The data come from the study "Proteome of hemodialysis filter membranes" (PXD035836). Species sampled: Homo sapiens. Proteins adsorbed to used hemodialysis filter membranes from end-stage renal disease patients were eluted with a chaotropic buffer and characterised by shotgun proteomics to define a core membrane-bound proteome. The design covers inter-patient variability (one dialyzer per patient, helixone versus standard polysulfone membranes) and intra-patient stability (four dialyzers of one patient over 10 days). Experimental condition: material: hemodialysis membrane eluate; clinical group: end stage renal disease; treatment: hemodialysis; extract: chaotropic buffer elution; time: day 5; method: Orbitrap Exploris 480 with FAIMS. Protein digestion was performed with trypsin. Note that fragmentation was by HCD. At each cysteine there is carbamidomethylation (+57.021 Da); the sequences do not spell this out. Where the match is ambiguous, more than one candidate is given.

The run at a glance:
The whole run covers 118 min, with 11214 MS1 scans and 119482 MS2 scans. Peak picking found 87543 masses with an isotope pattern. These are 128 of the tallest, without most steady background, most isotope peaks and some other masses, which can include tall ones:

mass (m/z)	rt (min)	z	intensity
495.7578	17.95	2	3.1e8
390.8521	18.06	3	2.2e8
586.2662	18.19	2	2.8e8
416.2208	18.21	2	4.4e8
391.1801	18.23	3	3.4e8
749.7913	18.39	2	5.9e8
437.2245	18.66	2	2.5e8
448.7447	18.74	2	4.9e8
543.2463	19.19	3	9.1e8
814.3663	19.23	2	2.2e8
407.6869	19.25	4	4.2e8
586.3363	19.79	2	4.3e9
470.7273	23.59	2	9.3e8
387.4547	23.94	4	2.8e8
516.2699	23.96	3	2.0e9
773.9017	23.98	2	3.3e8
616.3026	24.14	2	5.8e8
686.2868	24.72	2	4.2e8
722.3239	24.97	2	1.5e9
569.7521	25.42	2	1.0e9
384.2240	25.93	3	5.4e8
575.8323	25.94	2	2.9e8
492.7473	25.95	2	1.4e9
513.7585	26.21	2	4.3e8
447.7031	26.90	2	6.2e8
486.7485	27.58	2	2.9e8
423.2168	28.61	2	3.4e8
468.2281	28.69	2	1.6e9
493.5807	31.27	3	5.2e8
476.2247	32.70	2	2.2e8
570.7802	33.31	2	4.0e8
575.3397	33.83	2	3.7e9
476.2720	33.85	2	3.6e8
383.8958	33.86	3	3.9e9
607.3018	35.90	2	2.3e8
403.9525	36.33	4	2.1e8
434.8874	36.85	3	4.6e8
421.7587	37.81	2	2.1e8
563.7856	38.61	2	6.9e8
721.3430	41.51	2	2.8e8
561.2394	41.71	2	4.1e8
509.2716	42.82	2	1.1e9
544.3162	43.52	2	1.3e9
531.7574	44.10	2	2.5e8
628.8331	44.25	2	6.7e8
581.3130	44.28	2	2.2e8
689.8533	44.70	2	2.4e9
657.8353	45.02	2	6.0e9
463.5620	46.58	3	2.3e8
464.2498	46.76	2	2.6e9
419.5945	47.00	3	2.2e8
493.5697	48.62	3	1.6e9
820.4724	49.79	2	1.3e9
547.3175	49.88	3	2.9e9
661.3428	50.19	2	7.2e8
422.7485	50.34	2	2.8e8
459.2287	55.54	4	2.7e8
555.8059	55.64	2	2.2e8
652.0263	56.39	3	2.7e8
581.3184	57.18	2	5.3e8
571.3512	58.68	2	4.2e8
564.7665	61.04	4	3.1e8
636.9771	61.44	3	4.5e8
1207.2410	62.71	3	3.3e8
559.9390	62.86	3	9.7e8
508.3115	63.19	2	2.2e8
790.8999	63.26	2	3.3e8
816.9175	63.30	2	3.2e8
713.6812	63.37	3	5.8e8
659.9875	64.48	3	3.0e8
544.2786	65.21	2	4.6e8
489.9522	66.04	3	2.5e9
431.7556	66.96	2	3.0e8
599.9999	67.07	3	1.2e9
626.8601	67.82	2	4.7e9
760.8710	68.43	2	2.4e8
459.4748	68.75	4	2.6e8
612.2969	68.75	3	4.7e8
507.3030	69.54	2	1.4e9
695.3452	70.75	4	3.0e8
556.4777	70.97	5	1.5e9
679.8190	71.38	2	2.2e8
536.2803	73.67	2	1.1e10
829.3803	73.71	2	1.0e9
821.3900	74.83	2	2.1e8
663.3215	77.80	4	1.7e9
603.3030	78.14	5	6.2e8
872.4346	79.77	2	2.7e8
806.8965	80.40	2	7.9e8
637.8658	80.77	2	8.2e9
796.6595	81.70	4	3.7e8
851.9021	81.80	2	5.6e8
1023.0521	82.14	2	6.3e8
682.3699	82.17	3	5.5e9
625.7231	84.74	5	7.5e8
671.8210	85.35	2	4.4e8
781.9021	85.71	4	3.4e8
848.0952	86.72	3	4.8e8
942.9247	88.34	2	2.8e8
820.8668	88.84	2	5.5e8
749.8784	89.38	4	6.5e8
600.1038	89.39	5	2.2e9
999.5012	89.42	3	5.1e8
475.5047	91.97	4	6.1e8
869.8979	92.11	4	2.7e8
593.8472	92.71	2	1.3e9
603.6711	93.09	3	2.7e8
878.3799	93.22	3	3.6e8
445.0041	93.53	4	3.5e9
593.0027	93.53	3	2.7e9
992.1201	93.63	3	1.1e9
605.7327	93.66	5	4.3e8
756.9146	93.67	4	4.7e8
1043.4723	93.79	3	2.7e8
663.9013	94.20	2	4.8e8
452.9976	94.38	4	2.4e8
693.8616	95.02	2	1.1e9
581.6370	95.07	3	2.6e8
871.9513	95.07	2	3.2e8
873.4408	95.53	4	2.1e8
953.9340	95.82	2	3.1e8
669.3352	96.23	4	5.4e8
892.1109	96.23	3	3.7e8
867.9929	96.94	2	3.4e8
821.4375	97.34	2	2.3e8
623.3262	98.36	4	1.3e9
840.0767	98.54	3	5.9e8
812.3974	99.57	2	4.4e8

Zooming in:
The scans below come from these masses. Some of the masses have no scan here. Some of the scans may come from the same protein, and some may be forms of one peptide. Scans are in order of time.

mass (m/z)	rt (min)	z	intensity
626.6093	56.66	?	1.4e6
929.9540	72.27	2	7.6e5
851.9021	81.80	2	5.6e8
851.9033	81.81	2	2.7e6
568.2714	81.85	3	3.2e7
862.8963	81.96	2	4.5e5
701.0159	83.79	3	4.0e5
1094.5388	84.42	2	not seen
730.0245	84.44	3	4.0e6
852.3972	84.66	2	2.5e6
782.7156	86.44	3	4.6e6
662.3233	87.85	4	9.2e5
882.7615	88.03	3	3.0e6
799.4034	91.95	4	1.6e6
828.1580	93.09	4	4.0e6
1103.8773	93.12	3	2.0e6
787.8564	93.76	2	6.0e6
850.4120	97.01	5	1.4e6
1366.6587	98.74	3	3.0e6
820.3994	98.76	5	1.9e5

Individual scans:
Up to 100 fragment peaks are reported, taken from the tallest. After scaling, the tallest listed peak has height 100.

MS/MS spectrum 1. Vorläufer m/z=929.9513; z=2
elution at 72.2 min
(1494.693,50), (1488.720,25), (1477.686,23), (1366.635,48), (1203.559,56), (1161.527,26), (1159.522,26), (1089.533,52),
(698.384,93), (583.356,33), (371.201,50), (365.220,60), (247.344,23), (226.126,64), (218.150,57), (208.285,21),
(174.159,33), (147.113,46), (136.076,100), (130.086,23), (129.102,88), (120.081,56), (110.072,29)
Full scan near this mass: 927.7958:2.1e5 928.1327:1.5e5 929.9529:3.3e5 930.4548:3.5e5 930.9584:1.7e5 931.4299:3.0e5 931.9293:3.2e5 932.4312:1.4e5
Assignments:
imm F: 120.081
y1-H2O: 129.102
y1-NH3: 130.086
imm Y: 136.076
y1: 147.113
y2: 218.150
y3: 365.220
b3: 371.201
b5: 583.356
b6: 698.384
b9: 1089.533
y9: 1161.527
b10: 1203.559
b11: 1366.635
b12-NH3: 1477.686
y12: 1488.720
b12: 1494.693
Peptide: RVDLVDFEDNYQFAK (prob. 0.99)

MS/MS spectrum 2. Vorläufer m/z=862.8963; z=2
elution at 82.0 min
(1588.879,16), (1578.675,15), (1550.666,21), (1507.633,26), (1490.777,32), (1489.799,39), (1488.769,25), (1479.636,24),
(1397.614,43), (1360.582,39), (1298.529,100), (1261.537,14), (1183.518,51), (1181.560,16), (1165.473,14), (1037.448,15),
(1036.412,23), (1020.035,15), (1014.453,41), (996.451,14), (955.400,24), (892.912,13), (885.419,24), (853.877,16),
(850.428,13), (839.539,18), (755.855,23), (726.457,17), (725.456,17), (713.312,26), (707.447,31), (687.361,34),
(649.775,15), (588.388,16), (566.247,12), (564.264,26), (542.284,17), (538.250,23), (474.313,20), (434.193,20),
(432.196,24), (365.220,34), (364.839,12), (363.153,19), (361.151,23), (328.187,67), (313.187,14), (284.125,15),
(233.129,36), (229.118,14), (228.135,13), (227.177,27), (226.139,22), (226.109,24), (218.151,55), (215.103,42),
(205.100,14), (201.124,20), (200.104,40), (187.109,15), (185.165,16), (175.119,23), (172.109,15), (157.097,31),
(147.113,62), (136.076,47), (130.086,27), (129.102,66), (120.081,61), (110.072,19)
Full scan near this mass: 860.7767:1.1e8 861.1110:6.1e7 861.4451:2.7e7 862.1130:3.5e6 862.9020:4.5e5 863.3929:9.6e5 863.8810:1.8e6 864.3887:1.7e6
Relative to scan 1, the neutral mass is about 134.11 Da lighter. Shared peaks include that scan's y1, y2 and y3. Moved by the same mass: that scan's b6 to 564.264 (b5 here), b12 to 1360.582 (b11 here).
Assignments:
imm F: 120.081
y1-H2O: 129.102
y1-NH3: 130.086
imm Y: 136.076
y1: 147.113
a2: 187.109
y2-NH3: 201.124
b2: 215.103
y2: 218.151
int(DL): 229.118
b3: 328.187
y3: 365.220
b5: 564.264
y10++: 649.775
y12++: 755.855
precursor-H2O++: 853.877
y7: 885.419
b8: 955.400
y8-H2O: 996.451
y8: 1014.453
y10: 1298.529
b11: 1360.582
y11: 1397.614
a12: 1479.636
b12: 1507.633
b13: 1578.675
Peptide: VDLVDFEDNYQFAK + a sodium ion in place of a proton (+21.982 Da) (site open) (prob. 0.90)

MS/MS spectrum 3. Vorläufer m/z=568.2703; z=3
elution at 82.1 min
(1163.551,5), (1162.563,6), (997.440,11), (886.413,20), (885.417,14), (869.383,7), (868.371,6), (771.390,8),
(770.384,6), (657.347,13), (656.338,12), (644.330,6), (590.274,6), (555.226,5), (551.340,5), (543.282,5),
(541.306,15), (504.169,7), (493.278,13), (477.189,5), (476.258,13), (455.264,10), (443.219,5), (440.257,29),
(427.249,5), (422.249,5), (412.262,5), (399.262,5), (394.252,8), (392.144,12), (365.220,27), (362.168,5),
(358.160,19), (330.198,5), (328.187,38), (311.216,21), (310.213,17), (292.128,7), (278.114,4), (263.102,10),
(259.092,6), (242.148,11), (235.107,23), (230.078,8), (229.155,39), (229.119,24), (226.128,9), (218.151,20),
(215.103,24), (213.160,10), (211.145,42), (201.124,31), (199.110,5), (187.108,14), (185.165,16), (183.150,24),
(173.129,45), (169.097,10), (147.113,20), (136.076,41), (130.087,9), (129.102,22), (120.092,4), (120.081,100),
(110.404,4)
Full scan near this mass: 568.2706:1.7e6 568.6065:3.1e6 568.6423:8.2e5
Against scan 2, the neutral mass is about 21.99 Da lighter. Recurring here: scan 2's b2, b3, y1, y2, y3 and y7.
Assignments:
imm F: 120.081
y1-H2O: 129.102
y1-NH3: 130.087
imm Y: 136.076
y1: 147.113
int(LV-CO): 185.165
a2: 187.108
y2-NH3: 201.124
int(LV): 213.160
b2: 215.103
y2: 218.151
int(DL): 229.119
int(DN): 230.078
int(DF-CO): 235.107
int(DF): 263.102
int(NY): 278.114
int(YQ): 292.128
b3: 328.187
int(VDF): 362.168
y3: 365.220
int(DFE): 392.144
y4: 493.278
y5: 656.338
y6: 770.384
y7: 885.417
y8-NH3: 997.440
Peptide: VDLVDFEDNYQFAK (prob. 0.99)

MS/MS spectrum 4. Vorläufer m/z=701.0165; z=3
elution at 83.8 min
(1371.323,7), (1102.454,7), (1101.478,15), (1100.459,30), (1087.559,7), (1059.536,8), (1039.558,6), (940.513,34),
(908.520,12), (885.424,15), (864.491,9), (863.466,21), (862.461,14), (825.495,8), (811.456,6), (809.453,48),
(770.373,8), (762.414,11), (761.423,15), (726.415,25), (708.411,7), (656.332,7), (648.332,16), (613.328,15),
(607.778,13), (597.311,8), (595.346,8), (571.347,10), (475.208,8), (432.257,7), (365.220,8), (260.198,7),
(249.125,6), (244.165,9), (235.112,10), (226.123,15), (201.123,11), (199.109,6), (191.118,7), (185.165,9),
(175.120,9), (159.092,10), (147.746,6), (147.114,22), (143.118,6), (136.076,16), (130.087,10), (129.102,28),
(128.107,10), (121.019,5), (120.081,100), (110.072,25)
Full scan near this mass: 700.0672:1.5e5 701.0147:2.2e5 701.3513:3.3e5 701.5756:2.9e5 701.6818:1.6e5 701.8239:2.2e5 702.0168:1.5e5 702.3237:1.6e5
Against scan 1, this peptide measures about 242.14 Da heavier. Recurring here: scan 1's y1 and y3. Moved by the same mass: scan 1's b3 to 613.328 (b5 here), b5 to 825.495 (b7 here), b6 to 940.513 (b8 here).
Assignments:
imm F: 120.081
y1-H2O: 129.102
y1-NH3: 130.087
imm Y: 136.076
y1: 147.114
b3-H2O++: 191.118
y2-NH3: 201.123
y3: 365.220
b5: 613.328
y5: 656.332
b6-H2O: 708.411
b6: 726.415
y6: 770.373
b7: 825.495
y7: 885.424
b8: 940.513
b9: 1087.559
Peptide: ELRVDLVDFEDNYQFAK (prob. 0.99)

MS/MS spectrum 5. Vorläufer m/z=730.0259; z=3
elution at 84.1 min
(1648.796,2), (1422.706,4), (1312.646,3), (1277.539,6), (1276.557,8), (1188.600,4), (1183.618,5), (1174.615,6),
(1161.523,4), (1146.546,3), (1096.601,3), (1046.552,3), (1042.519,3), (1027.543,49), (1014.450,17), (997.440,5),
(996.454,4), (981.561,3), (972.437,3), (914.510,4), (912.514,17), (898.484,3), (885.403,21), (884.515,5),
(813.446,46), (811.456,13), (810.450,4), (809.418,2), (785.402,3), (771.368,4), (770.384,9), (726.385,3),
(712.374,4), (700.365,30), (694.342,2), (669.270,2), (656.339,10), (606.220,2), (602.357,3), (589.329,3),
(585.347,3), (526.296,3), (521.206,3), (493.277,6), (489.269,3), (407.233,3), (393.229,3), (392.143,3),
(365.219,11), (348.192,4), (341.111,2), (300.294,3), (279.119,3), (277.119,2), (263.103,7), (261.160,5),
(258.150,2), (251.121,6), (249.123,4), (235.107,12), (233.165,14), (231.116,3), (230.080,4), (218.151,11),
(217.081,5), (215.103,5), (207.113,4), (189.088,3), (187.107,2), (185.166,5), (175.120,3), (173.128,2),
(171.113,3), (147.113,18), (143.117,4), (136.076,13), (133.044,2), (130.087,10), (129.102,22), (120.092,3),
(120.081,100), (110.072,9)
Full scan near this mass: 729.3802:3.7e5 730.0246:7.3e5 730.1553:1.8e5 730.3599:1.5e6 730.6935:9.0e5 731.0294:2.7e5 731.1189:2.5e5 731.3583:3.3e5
Against scan 4, the neutral mass is about 87.03 Da heavier. The peaks in common include that scan's y1, y3, y5, y6 and y7. Shifted by that mass: that scan's b5 to 700.365 (b6 here), b6 to 813.446 (b7 here), b7 to 912.514 (b8 here), b8 to 1027.543 (b9 here).
Assignments:
imm F: 120.081
y1-H2O: 129.102
y1-NH3: 130.087
imm Y: 136.076
y1: 147.113
int(VD-CO): 187.107
a2: 189.088
int(VD): 215.103
b2: 217.081
y2: 218.151
int(DN): 230.080
int(DF-CO): 235.107
int(FE-CO): 249.123
int(DF): 263.103
int(FE): 277.119
y3-NH3: 348.192
y3: 365.219
int(DFE): 392.143
b7++: 407.233
y4: 493.277
y5: 656.339
b6: 700.365
y6: 770.384
b7: 813.446
a8: 884.515
y7: 885.403
b8: 912.514
y8-H2O: 996.454
y8: 1014.450
b9: 1027.543
y9: 1161.523
b10: 1174.615
y10: 1276.557
Peptide: SELRVDLVDFEDNYQFAK (prob. 0.99)

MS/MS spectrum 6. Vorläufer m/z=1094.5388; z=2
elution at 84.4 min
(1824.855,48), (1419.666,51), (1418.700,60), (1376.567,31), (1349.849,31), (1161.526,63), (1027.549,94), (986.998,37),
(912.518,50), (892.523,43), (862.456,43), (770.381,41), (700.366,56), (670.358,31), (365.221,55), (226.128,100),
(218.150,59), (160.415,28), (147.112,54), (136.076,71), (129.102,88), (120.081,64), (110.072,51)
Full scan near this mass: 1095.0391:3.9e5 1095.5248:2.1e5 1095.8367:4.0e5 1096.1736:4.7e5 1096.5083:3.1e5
The same neutral mass as scan 5, at another charge and at about the same time. Recurring here: scan 5's b6, b8, b9, y1, y2, y3, y6 and y9.
Assignments:
imm F: 120.081
y1-H2O: 129.102
imm Y: 136.076
y1: 147.112
y2: 218.150
y3: 365.221
b6: 700.366
y6: 770.381
b8: 912.518
b9: 1027.549
y9: 1161.526
b12: 1418.700
Peptide: SELRVDLVDFEDNYQFAK (prob. 0.90)

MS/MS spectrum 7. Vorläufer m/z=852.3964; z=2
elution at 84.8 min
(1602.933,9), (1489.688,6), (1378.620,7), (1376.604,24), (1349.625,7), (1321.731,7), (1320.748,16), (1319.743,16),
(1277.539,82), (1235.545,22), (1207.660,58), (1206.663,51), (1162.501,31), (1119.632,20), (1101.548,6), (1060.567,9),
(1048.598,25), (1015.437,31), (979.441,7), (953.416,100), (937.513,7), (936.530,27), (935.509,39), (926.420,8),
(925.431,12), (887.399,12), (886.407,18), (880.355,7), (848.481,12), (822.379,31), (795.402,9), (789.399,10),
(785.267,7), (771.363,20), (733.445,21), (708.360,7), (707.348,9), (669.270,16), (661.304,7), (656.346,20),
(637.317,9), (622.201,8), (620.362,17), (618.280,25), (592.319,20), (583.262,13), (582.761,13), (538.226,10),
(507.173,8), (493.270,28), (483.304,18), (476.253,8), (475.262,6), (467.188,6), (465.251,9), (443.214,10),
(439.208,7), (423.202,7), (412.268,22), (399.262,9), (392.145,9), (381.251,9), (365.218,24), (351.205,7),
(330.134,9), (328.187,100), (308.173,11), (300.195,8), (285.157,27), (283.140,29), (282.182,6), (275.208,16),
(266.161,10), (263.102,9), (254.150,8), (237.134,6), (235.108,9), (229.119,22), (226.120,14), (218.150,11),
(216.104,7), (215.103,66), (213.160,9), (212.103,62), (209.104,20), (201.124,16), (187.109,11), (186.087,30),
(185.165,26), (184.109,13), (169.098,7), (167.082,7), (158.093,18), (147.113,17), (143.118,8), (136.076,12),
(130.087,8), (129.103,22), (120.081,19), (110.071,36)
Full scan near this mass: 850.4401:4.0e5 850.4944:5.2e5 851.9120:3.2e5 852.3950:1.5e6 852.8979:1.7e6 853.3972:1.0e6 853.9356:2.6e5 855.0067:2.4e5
Against scan 3, this peptide measures about 0.99 Da heavier. The peaks in common include that scan's b2, b3, y1, y2, y3, y4 and y5. Shifted by that mass: that scan's y6 to 771.363, y7 to 886.407.
Assignments:
imm F: 120.081
y1-H2O: 129.103
y1-NH3: 130.087
imm Y: 136.076
y1: 147.113
a2: 187.109
y2-NH3: 201.124
b2: 215.103
b2 M+1: 216.104
y2: 218.150
a3: 300.195
b3: 328.187
y3: 365.218
int(DFE): 392.145
int(DLVD): 443.214
y4-NH3: 476.253
y4: 493.270
int(DFED): 507.173
y5: 656.346
y6: 771.363
y7: 886.407
y8: 1015.437
y9: 1162.501
y10: 1277.539
y11: 1376.604
y12: 1489.688
Peptide: VDLVDFEDN[+0.9840]YQFAK (prob. 0.99)

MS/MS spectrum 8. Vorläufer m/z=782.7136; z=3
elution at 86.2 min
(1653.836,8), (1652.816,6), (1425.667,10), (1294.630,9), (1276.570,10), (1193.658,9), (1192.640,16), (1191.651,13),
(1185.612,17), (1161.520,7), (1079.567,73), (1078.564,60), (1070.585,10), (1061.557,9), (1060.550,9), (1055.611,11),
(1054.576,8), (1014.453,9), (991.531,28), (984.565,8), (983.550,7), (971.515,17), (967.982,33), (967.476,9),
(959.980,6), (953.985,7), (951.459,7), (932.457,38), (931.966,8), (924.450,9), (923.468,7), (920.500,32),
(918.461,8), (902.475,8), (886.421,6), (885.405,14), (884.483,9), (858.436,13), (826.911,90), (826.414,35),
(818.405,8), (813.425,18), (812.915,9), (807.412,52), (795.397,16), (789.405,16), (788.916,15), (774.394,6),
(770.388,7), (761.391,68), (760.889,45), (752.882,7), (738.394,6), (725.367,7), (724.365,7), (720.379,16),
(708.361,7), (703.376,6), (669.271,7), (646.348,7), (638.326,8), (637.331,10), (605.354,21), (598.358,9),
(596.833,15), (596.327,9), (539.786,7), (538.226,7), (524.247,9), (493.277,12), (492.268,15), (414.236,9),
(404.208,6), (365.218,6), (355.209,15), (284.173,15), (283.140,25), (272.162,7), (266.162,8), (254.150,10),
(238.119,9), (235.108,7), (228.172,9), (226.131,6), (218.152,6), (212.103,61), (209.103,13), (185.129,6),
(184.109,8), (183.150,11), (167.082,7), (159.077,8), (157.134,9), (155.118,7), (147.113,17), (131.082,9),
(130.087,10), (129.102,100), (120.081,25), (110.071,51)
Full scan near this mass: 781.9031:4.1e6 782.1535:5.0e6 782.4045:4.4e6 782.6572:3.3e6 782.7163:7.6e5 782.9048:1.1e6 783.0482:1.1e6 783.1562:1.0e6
Against scan 6, the neutral mass is about 158.06 Da heavier. Shared peaks include scan 6's y1, y2, y3, y6 and y9. Shifted by that mass: scan 6's b6 to 858.436 (b8 here), b8 to 1070.585 (b10 here), b9 to 1185.612 (b11 here).
Assignments:
imm F: 120.081
y1-H2O: 129.102
y1-NH3: 130.087
a2: 131.082
y1: 147.113
b2: 159.077
y2: 218.152
y3: 365.218
y4: 493.277
y6: 770.388
b8: 858.436
y7: 885.405
b9: 971.515
y8: 1014.453
b10: 1070.585
y9: 1161.520
b11: 1185.612
Peptide: GTSELRVDLVDFEDNYQFAK (prob. 0.90)

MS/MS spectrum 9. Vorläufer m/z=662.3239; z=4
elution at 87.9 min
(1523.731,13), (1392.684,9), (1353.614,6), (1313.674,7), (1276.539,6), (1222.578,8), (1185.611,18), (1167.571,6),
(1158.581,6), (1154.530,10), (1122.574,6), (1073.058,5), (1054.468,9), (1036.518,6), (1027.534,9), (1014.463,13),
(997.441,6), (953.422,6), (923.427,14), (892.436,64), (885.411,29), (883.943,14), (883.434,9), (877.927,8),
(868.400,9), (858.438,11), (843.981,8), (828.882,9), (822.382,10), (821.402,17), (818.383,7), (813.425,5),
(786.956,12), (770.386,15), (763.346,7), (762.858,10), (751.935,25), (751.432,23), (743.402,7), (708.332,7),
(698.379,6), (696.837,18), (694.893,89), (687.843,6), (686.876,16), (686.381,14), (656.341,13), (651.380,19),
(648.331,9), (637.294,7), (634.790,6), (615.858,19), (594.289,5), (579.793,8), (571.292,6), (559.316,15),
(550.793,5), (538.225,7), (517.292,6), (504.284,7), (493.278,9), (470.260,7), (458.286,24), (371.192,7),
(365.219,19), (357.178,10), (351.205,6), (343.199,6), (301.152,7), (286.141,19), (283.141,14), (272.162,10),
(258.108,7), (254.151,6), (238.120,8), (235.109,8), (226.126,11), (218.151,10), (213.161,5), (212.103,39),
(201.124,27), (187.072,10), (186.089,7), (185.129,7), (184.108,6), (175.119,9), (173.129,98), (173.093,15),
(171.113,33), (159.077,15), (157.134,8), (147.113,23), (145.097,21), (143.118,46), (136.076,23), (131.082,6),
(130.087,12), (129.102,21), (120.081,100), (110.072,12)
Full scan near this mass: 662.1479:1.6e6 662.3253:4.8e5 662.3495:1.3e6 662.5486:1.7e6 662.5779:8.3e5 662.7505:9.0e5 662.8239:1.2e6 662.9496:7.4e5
Against scan 8, this peptide measures about 300.15 Da heavier. The peaks in common include that scan's y1, y2, y3, y4, y6, y7 and y8. Moved by the same mass: scan 8's b8 to 1158.581 (b11 here).
Assignments:
imm F: 120.081
y1-H2O: 129.102
y1-NH3: 130.087
imm Y: 136.076
a2: 145.097
y1: 147.113
b2: 173.093
y2-NH3: 201.124
y2: 218.151
b3-H2O: 283.141
b3: 301.152
y3: 365.219
y4: 493.278
b11++: 579.793
y5: 656.341
y6: 770.386
y7: 885.411
y8: 1014.463
b11: 1158.581
Peptide: TAQGTSELRVDLVDFEDNYQFAK (prob. 0.99)

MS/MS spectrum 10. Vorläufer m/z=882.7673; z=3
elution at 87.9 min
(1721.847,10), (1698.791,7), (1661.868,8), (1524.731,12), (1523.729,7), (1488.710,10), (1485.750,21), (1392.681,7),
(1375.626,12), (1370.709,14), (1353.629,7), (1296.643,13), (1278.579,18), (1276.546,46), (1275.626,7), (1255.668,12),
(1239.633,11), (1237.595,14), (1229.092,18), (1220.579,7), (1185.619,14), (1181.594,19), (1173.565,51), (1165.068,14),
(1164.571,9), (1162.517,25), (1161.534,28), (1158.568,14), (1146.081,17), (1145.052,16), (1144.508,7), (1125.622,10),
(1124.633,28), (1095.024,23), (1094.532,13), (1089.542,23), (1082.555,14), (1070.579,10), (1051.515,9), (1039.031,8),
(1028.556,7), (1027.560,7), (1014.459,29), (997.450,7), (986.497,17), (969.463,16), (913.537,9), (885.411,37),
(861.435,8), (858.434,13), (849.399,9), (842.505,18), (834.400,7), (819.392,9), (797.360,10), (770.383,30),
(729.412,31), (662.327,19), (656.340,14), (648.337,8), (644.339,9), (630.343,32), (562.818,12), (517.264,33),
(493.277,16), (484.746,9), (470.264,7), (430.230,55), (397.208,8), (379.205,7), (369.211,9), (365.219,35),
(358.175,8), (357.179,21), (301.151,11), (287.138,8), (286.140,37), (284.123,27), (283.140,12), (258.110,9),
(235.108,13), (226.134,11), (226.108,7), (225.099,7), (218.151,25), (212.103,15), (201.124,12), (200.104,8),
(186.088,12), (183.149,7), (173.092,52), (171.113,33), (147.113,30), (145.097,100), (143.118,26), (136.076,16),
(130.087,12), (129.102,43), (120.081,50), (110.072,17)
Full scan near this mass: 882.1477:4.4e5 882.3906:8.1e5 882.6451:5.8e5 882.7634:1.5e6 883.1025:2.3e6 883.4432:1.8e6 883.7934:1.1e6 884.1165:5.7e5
The same neutral mass as scan 9, at another charge and at about the same time. Recurring here: that scan's y1, y2, y3, y4, y5, y6, y7 and y8.
Assignments:
imm F: 120.081
y1-H2O: 129.102
y1-NH3: 130.087
imm Y: 136.076
a2: 145.097
y1: 147.113
b2: 173.092
int(QG): 186.088
int(AQ): 200.104
y2-NH3: 201.124
y2: 218.151
b3-H2O: 283.140
b3-NH3: 284.123
b3: 301.151
b4: 358.175
y3: 365.219
y4: 493.277
y5: 656.340
y6: 770.383
y7: 885.411
y16++: 986.497
y8: 1014.459
y18++: 1094.532
y9-NH3: 1144.508
y19++: 1145.052
b11: 1158.568
y9: 1161.534
y20-H2O++: 1164.571
y20-NH3++: 1165.068
y20++: 1173.565
y21-NH3++: 1229.092
y21++: 1237.595
y10: 1276.546
b13: 1370.709
y11: 1375.626
b14: 1485.750
y12: 1488.710
Peptide: TAQGTSELRVDLVDFEDNYQFAK (prob. 0.99)

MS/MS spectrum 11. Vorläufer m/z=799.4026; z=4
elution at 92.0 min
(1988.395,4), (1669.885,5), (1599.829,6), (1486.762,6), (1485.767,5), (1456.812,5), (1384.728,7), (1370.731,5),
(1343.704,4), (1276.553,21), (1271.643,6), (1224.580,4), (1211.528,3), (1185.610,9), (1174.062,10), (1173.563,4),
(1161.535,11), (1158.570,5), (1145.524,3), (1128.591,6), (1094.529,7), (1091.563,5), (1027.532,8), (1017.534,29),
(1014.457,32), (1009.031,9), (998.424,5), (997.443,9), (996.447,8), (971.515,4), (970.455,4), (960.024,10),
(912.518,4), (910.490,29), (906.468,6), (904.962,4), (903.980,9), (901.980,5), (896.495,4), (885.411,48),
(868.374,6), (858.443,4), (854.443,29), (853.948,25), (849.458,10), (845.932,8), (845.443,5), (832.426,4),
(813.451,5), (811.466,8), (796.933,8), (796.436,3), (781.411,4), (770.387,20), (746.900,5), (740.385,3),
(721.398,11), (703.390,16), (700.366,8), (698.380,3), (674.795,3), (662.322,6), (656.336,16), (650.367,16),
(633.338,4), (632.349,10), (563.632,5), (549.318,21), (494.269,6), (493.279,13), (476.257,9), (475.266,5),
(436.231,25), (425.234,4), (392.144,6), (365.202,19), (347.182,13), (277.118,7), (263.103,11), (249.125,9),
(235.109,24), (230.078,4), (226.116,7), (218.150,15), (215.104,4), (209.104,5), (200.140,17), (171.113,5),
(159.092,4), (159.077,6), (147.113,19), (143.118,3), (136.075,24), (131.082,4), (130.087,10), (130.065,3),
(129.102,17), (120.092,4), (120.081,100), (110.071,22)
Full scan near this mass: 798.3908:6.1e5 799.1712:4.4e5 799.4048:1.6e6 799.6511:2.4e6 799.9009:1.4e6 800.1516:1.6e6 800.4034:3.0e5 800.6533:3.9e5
Against scan 10, the neutral mass is about 548.30 Da heavier. Recurring here: scan 10's y5, y6, y7, y8, y9, y10, y18++ and y20++. Shifted by that mass: scan 10's b2 to 721.398 (b7 here), b3 to 849.458 (b8 here), b4 to 906.468 (b9 here).
Assignments:
imm H: 110.071
imm F: 120.081
y1-H2O: 129.102
y1-NH3: 130.087
int(GT-CO): 131.082
imm Y: 136.075
y1: 147.113
int(GT): 159.077
a2: 200.140
int(HA): 209.104
int(VD): 215.104
y2: 218.150
int(DN): 230.078
int(DF-CO): 235.109
int(FE-CO): 249.125
int(DF): 263.103
int(FE): 277.118
b3-H2O: 347.182
int(DFE): 392.144
b8++: 425.234
b4: 436.231
y4-H2O: 475.266
y4-NH3: 476.257
y4: 493.279
b5: 549.318
b6-H2O: 632.349
b6-NH3: 633.338
b6: 650.367
y5: 656.336
b7-H2O: 703.390
b7: 721.398
b14++: 746.900
y6: 770.387
b15++: 796.436
b8-NH3: 832.426
b16-NH3++: 845.443
b8: 849.458
b16++: 853.948
b16++ M+1: 854.443
y7-NH3: 868.374
y7: 885.411
b17-NH3++: 901.980
b9: 906.468
b17++: 910.490
b18++: 960.024
y8-H2O: 996.447
y8-NH3: 997.443
b19-NH3++: 1009.031
y8: 1014.457
b19++: 1017.534
y27+++: 1027.532
y18++: 1094.529
y9: 1161.535
y20++: 1173.563
y20++ M+1: 1174.062
y10: 1276.553
Peptide: NIHALTAQGTSELRVDLVDFEDNYQFAK (prob. 0.99)

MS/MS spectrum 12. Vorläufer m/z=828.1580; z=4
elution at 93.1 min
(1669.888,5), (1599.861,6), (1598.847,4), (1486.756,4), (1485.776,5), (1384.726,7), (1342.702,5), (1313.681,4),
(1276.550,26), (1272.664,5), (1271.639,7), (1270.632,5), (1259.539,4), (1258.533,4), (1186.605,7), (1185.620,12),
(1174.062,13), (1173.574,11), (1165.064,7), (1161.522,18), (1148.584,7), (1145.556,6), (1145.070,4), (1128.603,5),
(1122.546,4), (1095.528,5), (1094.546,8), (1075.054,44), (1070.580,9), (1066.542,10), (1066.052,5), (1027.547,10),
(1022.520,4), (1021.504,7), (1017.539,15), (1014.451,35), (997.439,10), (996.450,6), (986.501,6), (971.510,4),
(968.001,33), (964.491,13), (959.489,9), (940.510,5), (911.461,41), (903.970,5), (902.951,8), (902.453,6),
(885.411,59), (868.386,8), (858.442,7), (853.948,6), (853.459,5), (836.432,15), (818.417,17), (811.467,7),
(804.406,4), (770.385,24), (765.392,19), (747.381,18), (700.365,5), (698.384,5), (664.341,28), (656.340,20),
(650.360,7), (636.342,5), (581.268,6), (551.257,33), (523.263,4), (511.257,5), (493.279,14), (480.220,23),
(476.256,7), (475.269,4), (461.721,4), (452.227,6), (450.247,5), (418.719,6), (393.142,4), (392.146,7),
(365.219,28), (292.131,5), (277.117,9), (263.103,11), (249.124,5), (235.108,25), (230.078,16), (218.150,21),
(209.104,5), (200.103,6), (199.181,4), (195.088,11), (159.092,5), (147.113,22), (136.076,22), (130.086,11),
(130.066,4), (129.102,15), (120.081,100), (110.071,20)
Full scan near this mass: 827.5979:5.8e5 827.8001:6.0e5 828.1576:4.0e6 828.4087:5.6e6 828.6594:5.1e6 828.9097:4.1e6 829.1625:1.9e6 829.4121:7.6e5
Compared with scan 11, this peptide measures about 115.02 Da heavier. Recurring here: that scan's y5, y6, y7, y8, y9, y10, y18++ and y20++. Shifted by that mass: scan 11's b4 to 551.257 (b5 here), b5 to 664.341 (b6 here), b6 to 765.392 (b7 here), b7 to 836.432 (b8 here), b8 to 964.491 (b9 here).
Assignments:
imm H: 110.071
imm F: 120.081
y1-H2O: 129.102
y1-NH3: 130.086
imm Y: 136.076
y1: 147.113
int(AQ): 200.103
int(HA): 209.104
y2: 218.150
b2: 230.078
int(DF-CO): 235.108
int(FE-CO): 249.124
int(DF): 263.103
int(FE): 277.117
int(YQ): 292.131
y3: 365.219
int(DFE): 392.146
int(DNY): 393.142
b8++: 418.719
a4: 452.227
y4-H2O: 475.269
y4-NH3: 476.256
b4: 480.220
y4: 493.279
b10++: 511.257
a5: 523.263
b5: 551.257
y9++: 581.268
y5: 656.340
b6: 664.341
b7-H2O: 747.381
b7: 765.392
y6: 770.385
b15++: 804.406
b8-H2O: 818.417
b8: 836.432
b16++: 853.948
y7-NH3: 868.386
y7: 885.411
b17-H2O++: 902.453
b17-NH3++: 902.951
b17++: 911.461
b18-NH3++: 959.489
b9: 964.491
b18++: 968.001
y16++: 986.501
y8-H2O: 996.450
y8-NH3: 997.439
y8: 1014.451
b19++: 1017.539
b10: 1021.504
b20-H2O++: 1066.052
b20-NH3++: 1066.542
b20++: 1075.054
y18++: 1094.546
b11: 1122.546
y19++: 1145.070
b21++: 1148.584
y9: 1161.522
y20-NH3++: 1165.064
y20++: 1173.574
y10-H2O: 1258.533
y10-NH3: 1259.539
b23++: 1270.632
y10: 1276.550
Peptide: DNIHALTAQGTSELRVDLVDFEDNYQFAK (prob. 0.99)

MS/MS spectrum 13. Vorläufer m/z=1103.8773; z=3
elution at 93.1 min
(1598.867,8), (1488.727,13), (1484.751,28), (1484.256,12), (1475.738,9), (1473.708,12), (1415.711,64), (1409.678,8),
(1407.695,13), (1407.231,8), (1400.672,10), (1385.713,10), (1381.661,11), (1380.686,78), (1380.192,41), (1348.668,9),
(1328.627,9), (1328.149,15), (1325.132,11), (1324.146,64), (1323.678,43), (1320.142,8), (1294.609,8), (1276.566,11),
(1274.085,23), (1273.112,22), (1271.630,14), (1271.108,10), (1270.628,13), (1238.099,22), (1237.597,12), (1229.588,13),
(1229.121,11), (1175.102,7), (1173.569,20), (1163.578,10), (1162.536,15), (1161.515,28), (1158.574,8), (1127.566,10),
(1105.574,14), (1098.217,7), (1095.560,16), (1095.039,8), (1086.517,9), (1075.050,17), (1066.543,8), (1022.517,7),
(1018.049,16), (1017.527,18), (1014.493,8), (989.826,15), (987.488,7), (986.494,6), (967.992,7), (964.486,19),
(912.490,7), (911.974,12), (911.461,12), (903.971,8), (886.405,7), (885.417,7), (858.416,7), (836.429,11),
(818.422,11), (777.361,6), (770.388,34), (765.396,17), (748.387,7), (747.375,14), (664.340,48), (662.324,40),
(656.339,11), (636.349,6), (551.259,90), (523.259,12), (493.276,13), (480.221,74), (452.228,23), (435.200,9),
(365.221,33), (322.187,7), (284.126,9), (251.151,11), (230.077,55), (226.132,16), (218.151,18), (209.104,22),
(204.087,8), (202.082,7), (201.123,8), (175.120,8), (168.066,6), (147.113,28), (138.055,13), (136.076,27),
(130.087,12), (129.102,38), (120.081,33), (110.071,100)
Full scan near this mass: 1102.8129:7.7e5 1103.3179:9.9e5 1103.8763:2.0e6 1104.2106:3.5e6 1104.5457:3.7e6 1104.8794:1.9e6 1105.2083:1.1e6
Same neutral mass as scan 12, in a different charge state and at about the same time. Recurring here: scan 12's y4, y5, y6, y7, y9, y10, y16++ and y20++.
Assignments:
imm H: 110.071
imm F: 120.081
y1-H2O: 129.102
y1-NH3: 130.087
imm Y: 136.076
y1: 147.113
y2-NH3: 201.123
a2: 202.082
int(HA): 209.104
y2: 218.151
b2: 230.077
int(IH): 251.151
int(IHA): 322.187
y3: 365.221
a4: 452.228
b4: 480.221
y4: 493.276
b5: 551.259
a6: 636.349
y5: 656.339
b6: 664.340
b7-H2O: 747.375
b7: 765.396
y6: 770.388
b8-H2O: 818.422
b8: 836.429
y7: 885.417
b17++: 911.461
b9: 964.486
b18++: 967.992
y16++: 986.494
y26+++: 989.826
b19++: 1017.527
b20-NH3++: 1066.543
b20++: 1075.050
precursor-NH3+++: 1098.217
y9: 1161.515
y20++: 1173.569
y21++: 1237.597
y21++ M+1: 1238.099
b23++: 1270.628
y22++: 1273.112
y10: 1276.566
y24++: 1380.192
y24++ M+1: 1380.686
b25-NH3++: 1400.672
y25++: 1415.711
y26-NH3++: 1475.738
y26++: 1484.256
y26++ M+1: 1484.751
y12: 1488.727
Peptide: DNIHALTAQGTSELRVDLVDFEDNYQFAK (prob. 0.99)

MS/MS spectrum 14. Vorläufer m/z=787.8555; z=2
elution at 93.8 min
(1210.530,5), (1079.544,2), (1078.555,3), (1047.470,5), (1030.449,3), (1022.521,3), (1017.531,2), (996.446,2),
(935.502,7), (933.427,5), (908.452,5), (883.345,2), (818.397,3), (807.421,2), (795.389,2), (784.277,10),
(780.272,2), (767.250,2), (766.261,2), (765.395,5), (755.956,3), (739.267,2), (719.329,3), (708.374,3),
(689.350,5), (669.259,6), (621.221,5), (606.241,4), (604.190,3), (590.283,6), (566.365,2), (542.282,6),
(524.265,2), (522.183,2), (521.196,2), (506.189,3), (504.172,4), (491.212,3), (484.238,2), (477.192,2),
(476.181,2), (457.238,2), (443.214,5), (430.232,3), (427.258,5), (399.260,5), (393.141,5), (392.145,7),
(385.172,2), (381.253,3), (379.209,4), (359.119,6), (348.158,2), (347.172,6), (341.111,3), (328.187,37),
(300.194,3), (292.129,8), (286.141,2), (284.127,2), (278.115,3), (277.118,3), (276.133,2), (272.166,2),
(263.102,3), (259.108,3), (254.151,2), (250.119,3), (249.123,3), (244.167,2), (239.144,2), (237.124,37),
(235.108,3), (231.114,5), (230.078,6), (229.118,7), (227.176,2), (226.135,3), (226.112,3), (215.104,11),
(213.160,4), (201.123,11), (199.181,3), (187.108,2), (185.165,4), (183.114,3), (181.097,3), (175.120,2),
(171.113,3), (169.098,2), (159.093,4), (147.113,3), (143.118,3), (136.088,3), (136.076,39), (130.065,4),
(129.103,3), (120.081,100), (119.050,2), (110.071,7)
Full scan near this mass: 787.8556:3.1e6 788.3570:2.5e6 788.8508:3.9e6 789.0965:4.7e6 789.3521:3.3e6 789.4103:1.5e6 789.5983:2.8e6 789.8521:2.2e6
Relative to scan 3, this peptide measures about 128.09 Da lighter. Shared peaks include scan 3's b2 and b3. Shifted by that mass: scan 3's y3 to 237.124 (y2 here).
Assignments:
imm F: 120.081
imm Y: 136.076
int(LV-CO): 185.165
a2: 187.108
int(DL-CO): 201.123
int(LV): 213.160
b2: 215.104
int(DL): 229.118
int(DN): 230.078
int(DF-CO): 235.108
y2: 237.124
int(FE-CO): 249.123
int(NY-CO): 250.119
int(FE-H2O): 259.108
int(DF): 263.102
int(QF): 276.133
int(FE): 277.118
int(NY): 278.115
int(YQ): 292.129
a3: 300.194
b3: 328.187
int(EDN-H2O): 341.111
y3-H2O: 347.172
y3-NH3: 348.158
int(EDN): 359.119
int(DFE): 392.145
int(DNY): 393.141
a4: 399.260
b4: 427.258
int(DLVD): 443.214
int(VDFE): 491.212
int(FEDN): 506.189
int(EDNY): 522.183
b5-H2O: 524.265
b5: 542.282
b6: 689.350
b7: 818.397
b8: 933.427
b9-NH3: 1030.449
b9: 1047.470
b10: 1210.530
Peptide: VDLVDFEDNYQFA (prob. 0.99)

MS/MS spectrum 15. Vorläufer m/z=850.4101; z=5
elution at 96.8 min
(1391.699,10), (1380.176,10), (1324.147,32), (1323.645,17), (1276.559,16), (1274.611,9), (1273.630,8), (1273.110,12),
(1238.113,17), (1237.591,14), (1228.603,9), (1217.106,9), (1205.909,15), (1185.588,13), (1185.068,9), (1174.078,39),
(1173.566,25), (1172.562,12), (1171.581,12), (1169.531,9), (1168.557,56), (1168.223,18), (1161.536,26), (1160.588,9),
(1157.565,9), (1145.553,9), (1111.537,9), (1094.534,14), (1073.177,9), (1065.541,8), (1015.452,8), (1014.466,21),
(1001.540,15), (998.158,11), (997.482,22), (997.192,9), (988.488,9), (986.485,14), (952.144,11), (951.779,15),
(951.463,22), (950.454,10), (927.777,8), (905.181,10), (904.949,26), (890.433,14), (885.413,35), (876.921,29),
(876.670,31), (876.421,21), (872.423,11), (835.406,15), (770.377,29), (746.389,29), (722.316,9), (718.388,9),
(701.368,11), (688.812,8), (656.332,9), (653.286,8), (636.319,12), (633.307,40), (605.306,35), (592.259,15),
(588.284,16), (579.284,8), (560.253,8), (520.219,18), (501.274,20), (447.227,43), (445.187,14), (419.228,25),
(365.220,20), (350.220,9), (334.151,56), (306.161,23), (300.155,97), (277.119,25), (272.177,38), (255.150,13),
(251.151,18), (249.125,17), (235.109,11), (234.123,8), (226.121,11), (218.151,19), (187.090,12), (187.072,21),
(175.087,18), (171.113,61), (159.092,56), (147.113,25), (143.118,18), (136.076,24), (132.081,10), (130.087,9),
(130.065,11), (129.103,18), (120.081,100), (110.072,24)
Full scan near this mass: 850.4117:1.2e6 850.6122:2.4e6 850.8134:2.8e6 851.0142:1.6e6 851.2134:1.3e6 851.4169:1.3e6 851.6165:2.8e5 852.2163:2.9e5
Compared with scan 2, this peptide measures about 2523.24 Da heavier. The peaks in common include scan 2's y1, y2, y3, y7 and y8.
Assignments:
imm H: 110.072
imm F: 120.081
y1-H2O: 129.103
y1-NH3: 130.087
imm Y: 136.076
a2: 143.118
y1: 147.113
imm W: 159.092
b2: 171.113
int(GE): 187.072
y2: 218.151
int(EF-CO): 249.125
int(IH): 251.151
int(EF): 277.119
b3: 300.155
y3: 365.220
a4: 419.228
b4: 447.227
int(GEFW): 520.219
a5: 605.306
b5: 633.307
y5: 656.332
b6: 746.389
y6: 770.377
y7: 885.413
y16++: 986.485
y8: 1014.466
y28+++: 1065.541
y18++: 1094.534
y9: 1161.536
y31+++: 1168.223
y31+++ M+1: 1168.557
y20++: 1173.566
y32+++: 1205.909
y21-H2O++: 1228.603
y21++: 1237.591
y22++: 1273.110
b23++: 1273.630
y10: 1276.559
y23++: 1323.645
y23++ M+1: 1324.147
y24++: 1380.176
Peptide: LGEFWLGNDNIHALTAQGTSELRVDLVDFEDNYQFAK with a sodium ion in place of a proton (+21.982 Da) (unlocalised) (prob. 0.90)

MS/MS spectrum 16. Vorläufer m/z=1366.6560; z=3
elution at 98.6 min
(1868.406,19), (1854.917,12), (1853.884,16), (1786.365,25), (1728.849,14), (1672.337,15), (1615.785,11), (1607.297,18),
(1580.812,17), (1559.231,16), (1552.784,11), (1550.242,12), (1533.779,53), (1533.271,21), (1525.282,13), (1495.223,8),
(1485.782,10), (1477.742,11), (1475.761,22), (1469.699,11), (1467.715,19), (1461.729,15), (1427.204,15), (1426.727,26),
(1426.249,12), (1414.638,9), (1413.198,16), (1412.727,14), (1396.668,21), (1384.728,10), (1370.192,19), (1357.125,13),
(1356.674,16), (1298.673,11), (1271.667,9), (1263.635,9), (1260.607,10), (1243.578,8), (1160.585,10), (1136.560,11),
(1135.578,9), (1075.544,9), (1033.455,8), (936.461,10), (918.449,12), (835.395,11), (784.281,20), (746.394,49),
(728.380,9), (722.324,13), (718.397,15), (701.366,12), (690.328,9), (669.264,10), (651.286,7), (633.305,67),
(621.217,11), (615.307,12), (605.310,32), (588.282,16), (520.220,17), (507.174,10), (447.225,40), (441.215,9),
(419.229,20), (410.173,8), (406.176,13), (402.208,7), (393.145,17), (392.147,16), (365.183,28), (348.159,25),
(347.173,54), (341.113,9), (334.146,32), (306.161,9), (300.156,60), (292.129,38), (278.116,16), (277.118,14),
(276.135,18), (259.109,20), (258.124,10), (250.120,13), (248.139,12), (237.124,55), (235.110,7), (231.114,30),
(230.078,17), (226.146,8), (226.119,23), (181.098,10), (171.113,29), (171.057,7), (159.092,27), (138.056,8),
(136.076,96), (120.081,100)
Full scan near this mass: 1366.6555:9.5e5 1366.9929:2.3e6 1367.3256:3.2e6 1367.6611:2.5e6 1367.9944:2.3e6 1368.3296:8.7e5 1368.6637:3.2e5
Against scan 15, this peptide measures about 150.07 Da lighter. Shared peaks include scan 15's b2, b3, b4, b5 and b6.
Assignments:
imm F: 120.081
imm Y: 136.076
imm W: 159.092
b2: 171.113
y2: 237.124
b3: 300.156
y3-H2O: 347.173
y3-NH3: 348.159
y3: 365.183
int(DFE): 392.147
int(DNY): 393.145
int(NYQ): 406.176
a4: 419.229
b4: 447.225
int(DFED): 507.174
int(GEFW): 520.220
a5: 605.310
b5: 633.305
b12-NH3++: 690.328
a6: 718.397
b6-H2O: 728.380
b6: 746.394
b12: 1396.668
b13: 1467.715
b27++: 1475.761
b28++: 1533.271
b28++ M+1: 1533.779
b14: 1580.812
b31++: 1728.849
Peptide: LGEFWLGNDNIHALTAQGTSELRVDLVDFEDNYQFA (prob. 0.90)

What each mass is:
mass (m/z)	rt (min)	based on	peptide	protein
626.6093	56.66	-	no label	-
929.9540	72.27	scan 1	RVDLVDFEDNYQFAK	FCN2
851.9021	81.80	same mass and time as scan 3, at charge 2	VDLVDFEDNYQFAK	FCN2
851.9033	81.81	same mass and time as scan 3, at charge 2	VDLVDFEDNYQFAK	FCN2
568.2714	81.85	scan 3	VDLVDFEDNYQFAK	FCN2
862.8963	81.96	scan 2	VDLVDFEDNYQFAK plus a sodium ion in place of a proton (+21.982 Da), site not determined	FCN2
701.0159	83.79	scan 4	ELRVDLVDFEDNYQFAK	FCN2
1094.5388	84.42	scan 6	SELRVDLVDFEDNYQFAK	FCN2
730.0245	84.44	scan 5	SELRVDLVDFEDNYQFAK	FCN2
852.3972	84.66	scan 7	VDLVDFEDN[+0.9840]YQFAK	FCN2
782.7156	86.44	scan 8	GTSELRVDLVDFEDNYQFAK	FCN2
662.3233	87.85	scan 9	TAQGTSELRVDLVDFEDNYQFAK	FCN2
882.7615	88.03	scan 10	TAQGTSELRVDLVDFEDNYQFAK	FCN2
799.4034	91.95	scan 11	NIHALTAQGTSELRVDLVDFEDNYQFAK	FCN2
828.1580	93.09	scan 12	DNIHALTAQGTSELRVDLVDFEDNYQFAK	FCN2
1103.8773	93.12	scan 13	DNIHALTAQGTSELRVDLVDFEDNYQFAK	FCN2
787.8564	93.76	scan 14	VDLVDFEDNYQFA	FCN2
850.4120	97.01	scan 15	LGEFWLGNDNIHALTAQGTSELRVDLVDFEDNYQFAK plus a sodium ion in place of a proton (+21.982 Da), site not determined	FCN2
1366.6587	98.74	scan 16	LGEFWLGNDNIHALTAQGTSELRVDLVDFEDNYQFA	FCN2
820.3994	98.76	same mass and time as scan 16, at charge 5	LGEFWLGNDNIHALTAQGTSELRVDLVDFEDNYQFA	FCN2

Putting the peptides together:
- Scans 1, 2, 3, 4, 5, 6, 7, 8, 9, 10, 11, 12, 13, 14, 15 and 16: 11 peptides of Ficolin-2 (FCN2, Q15485). These scans cover residues 170-206 of its 313 residues.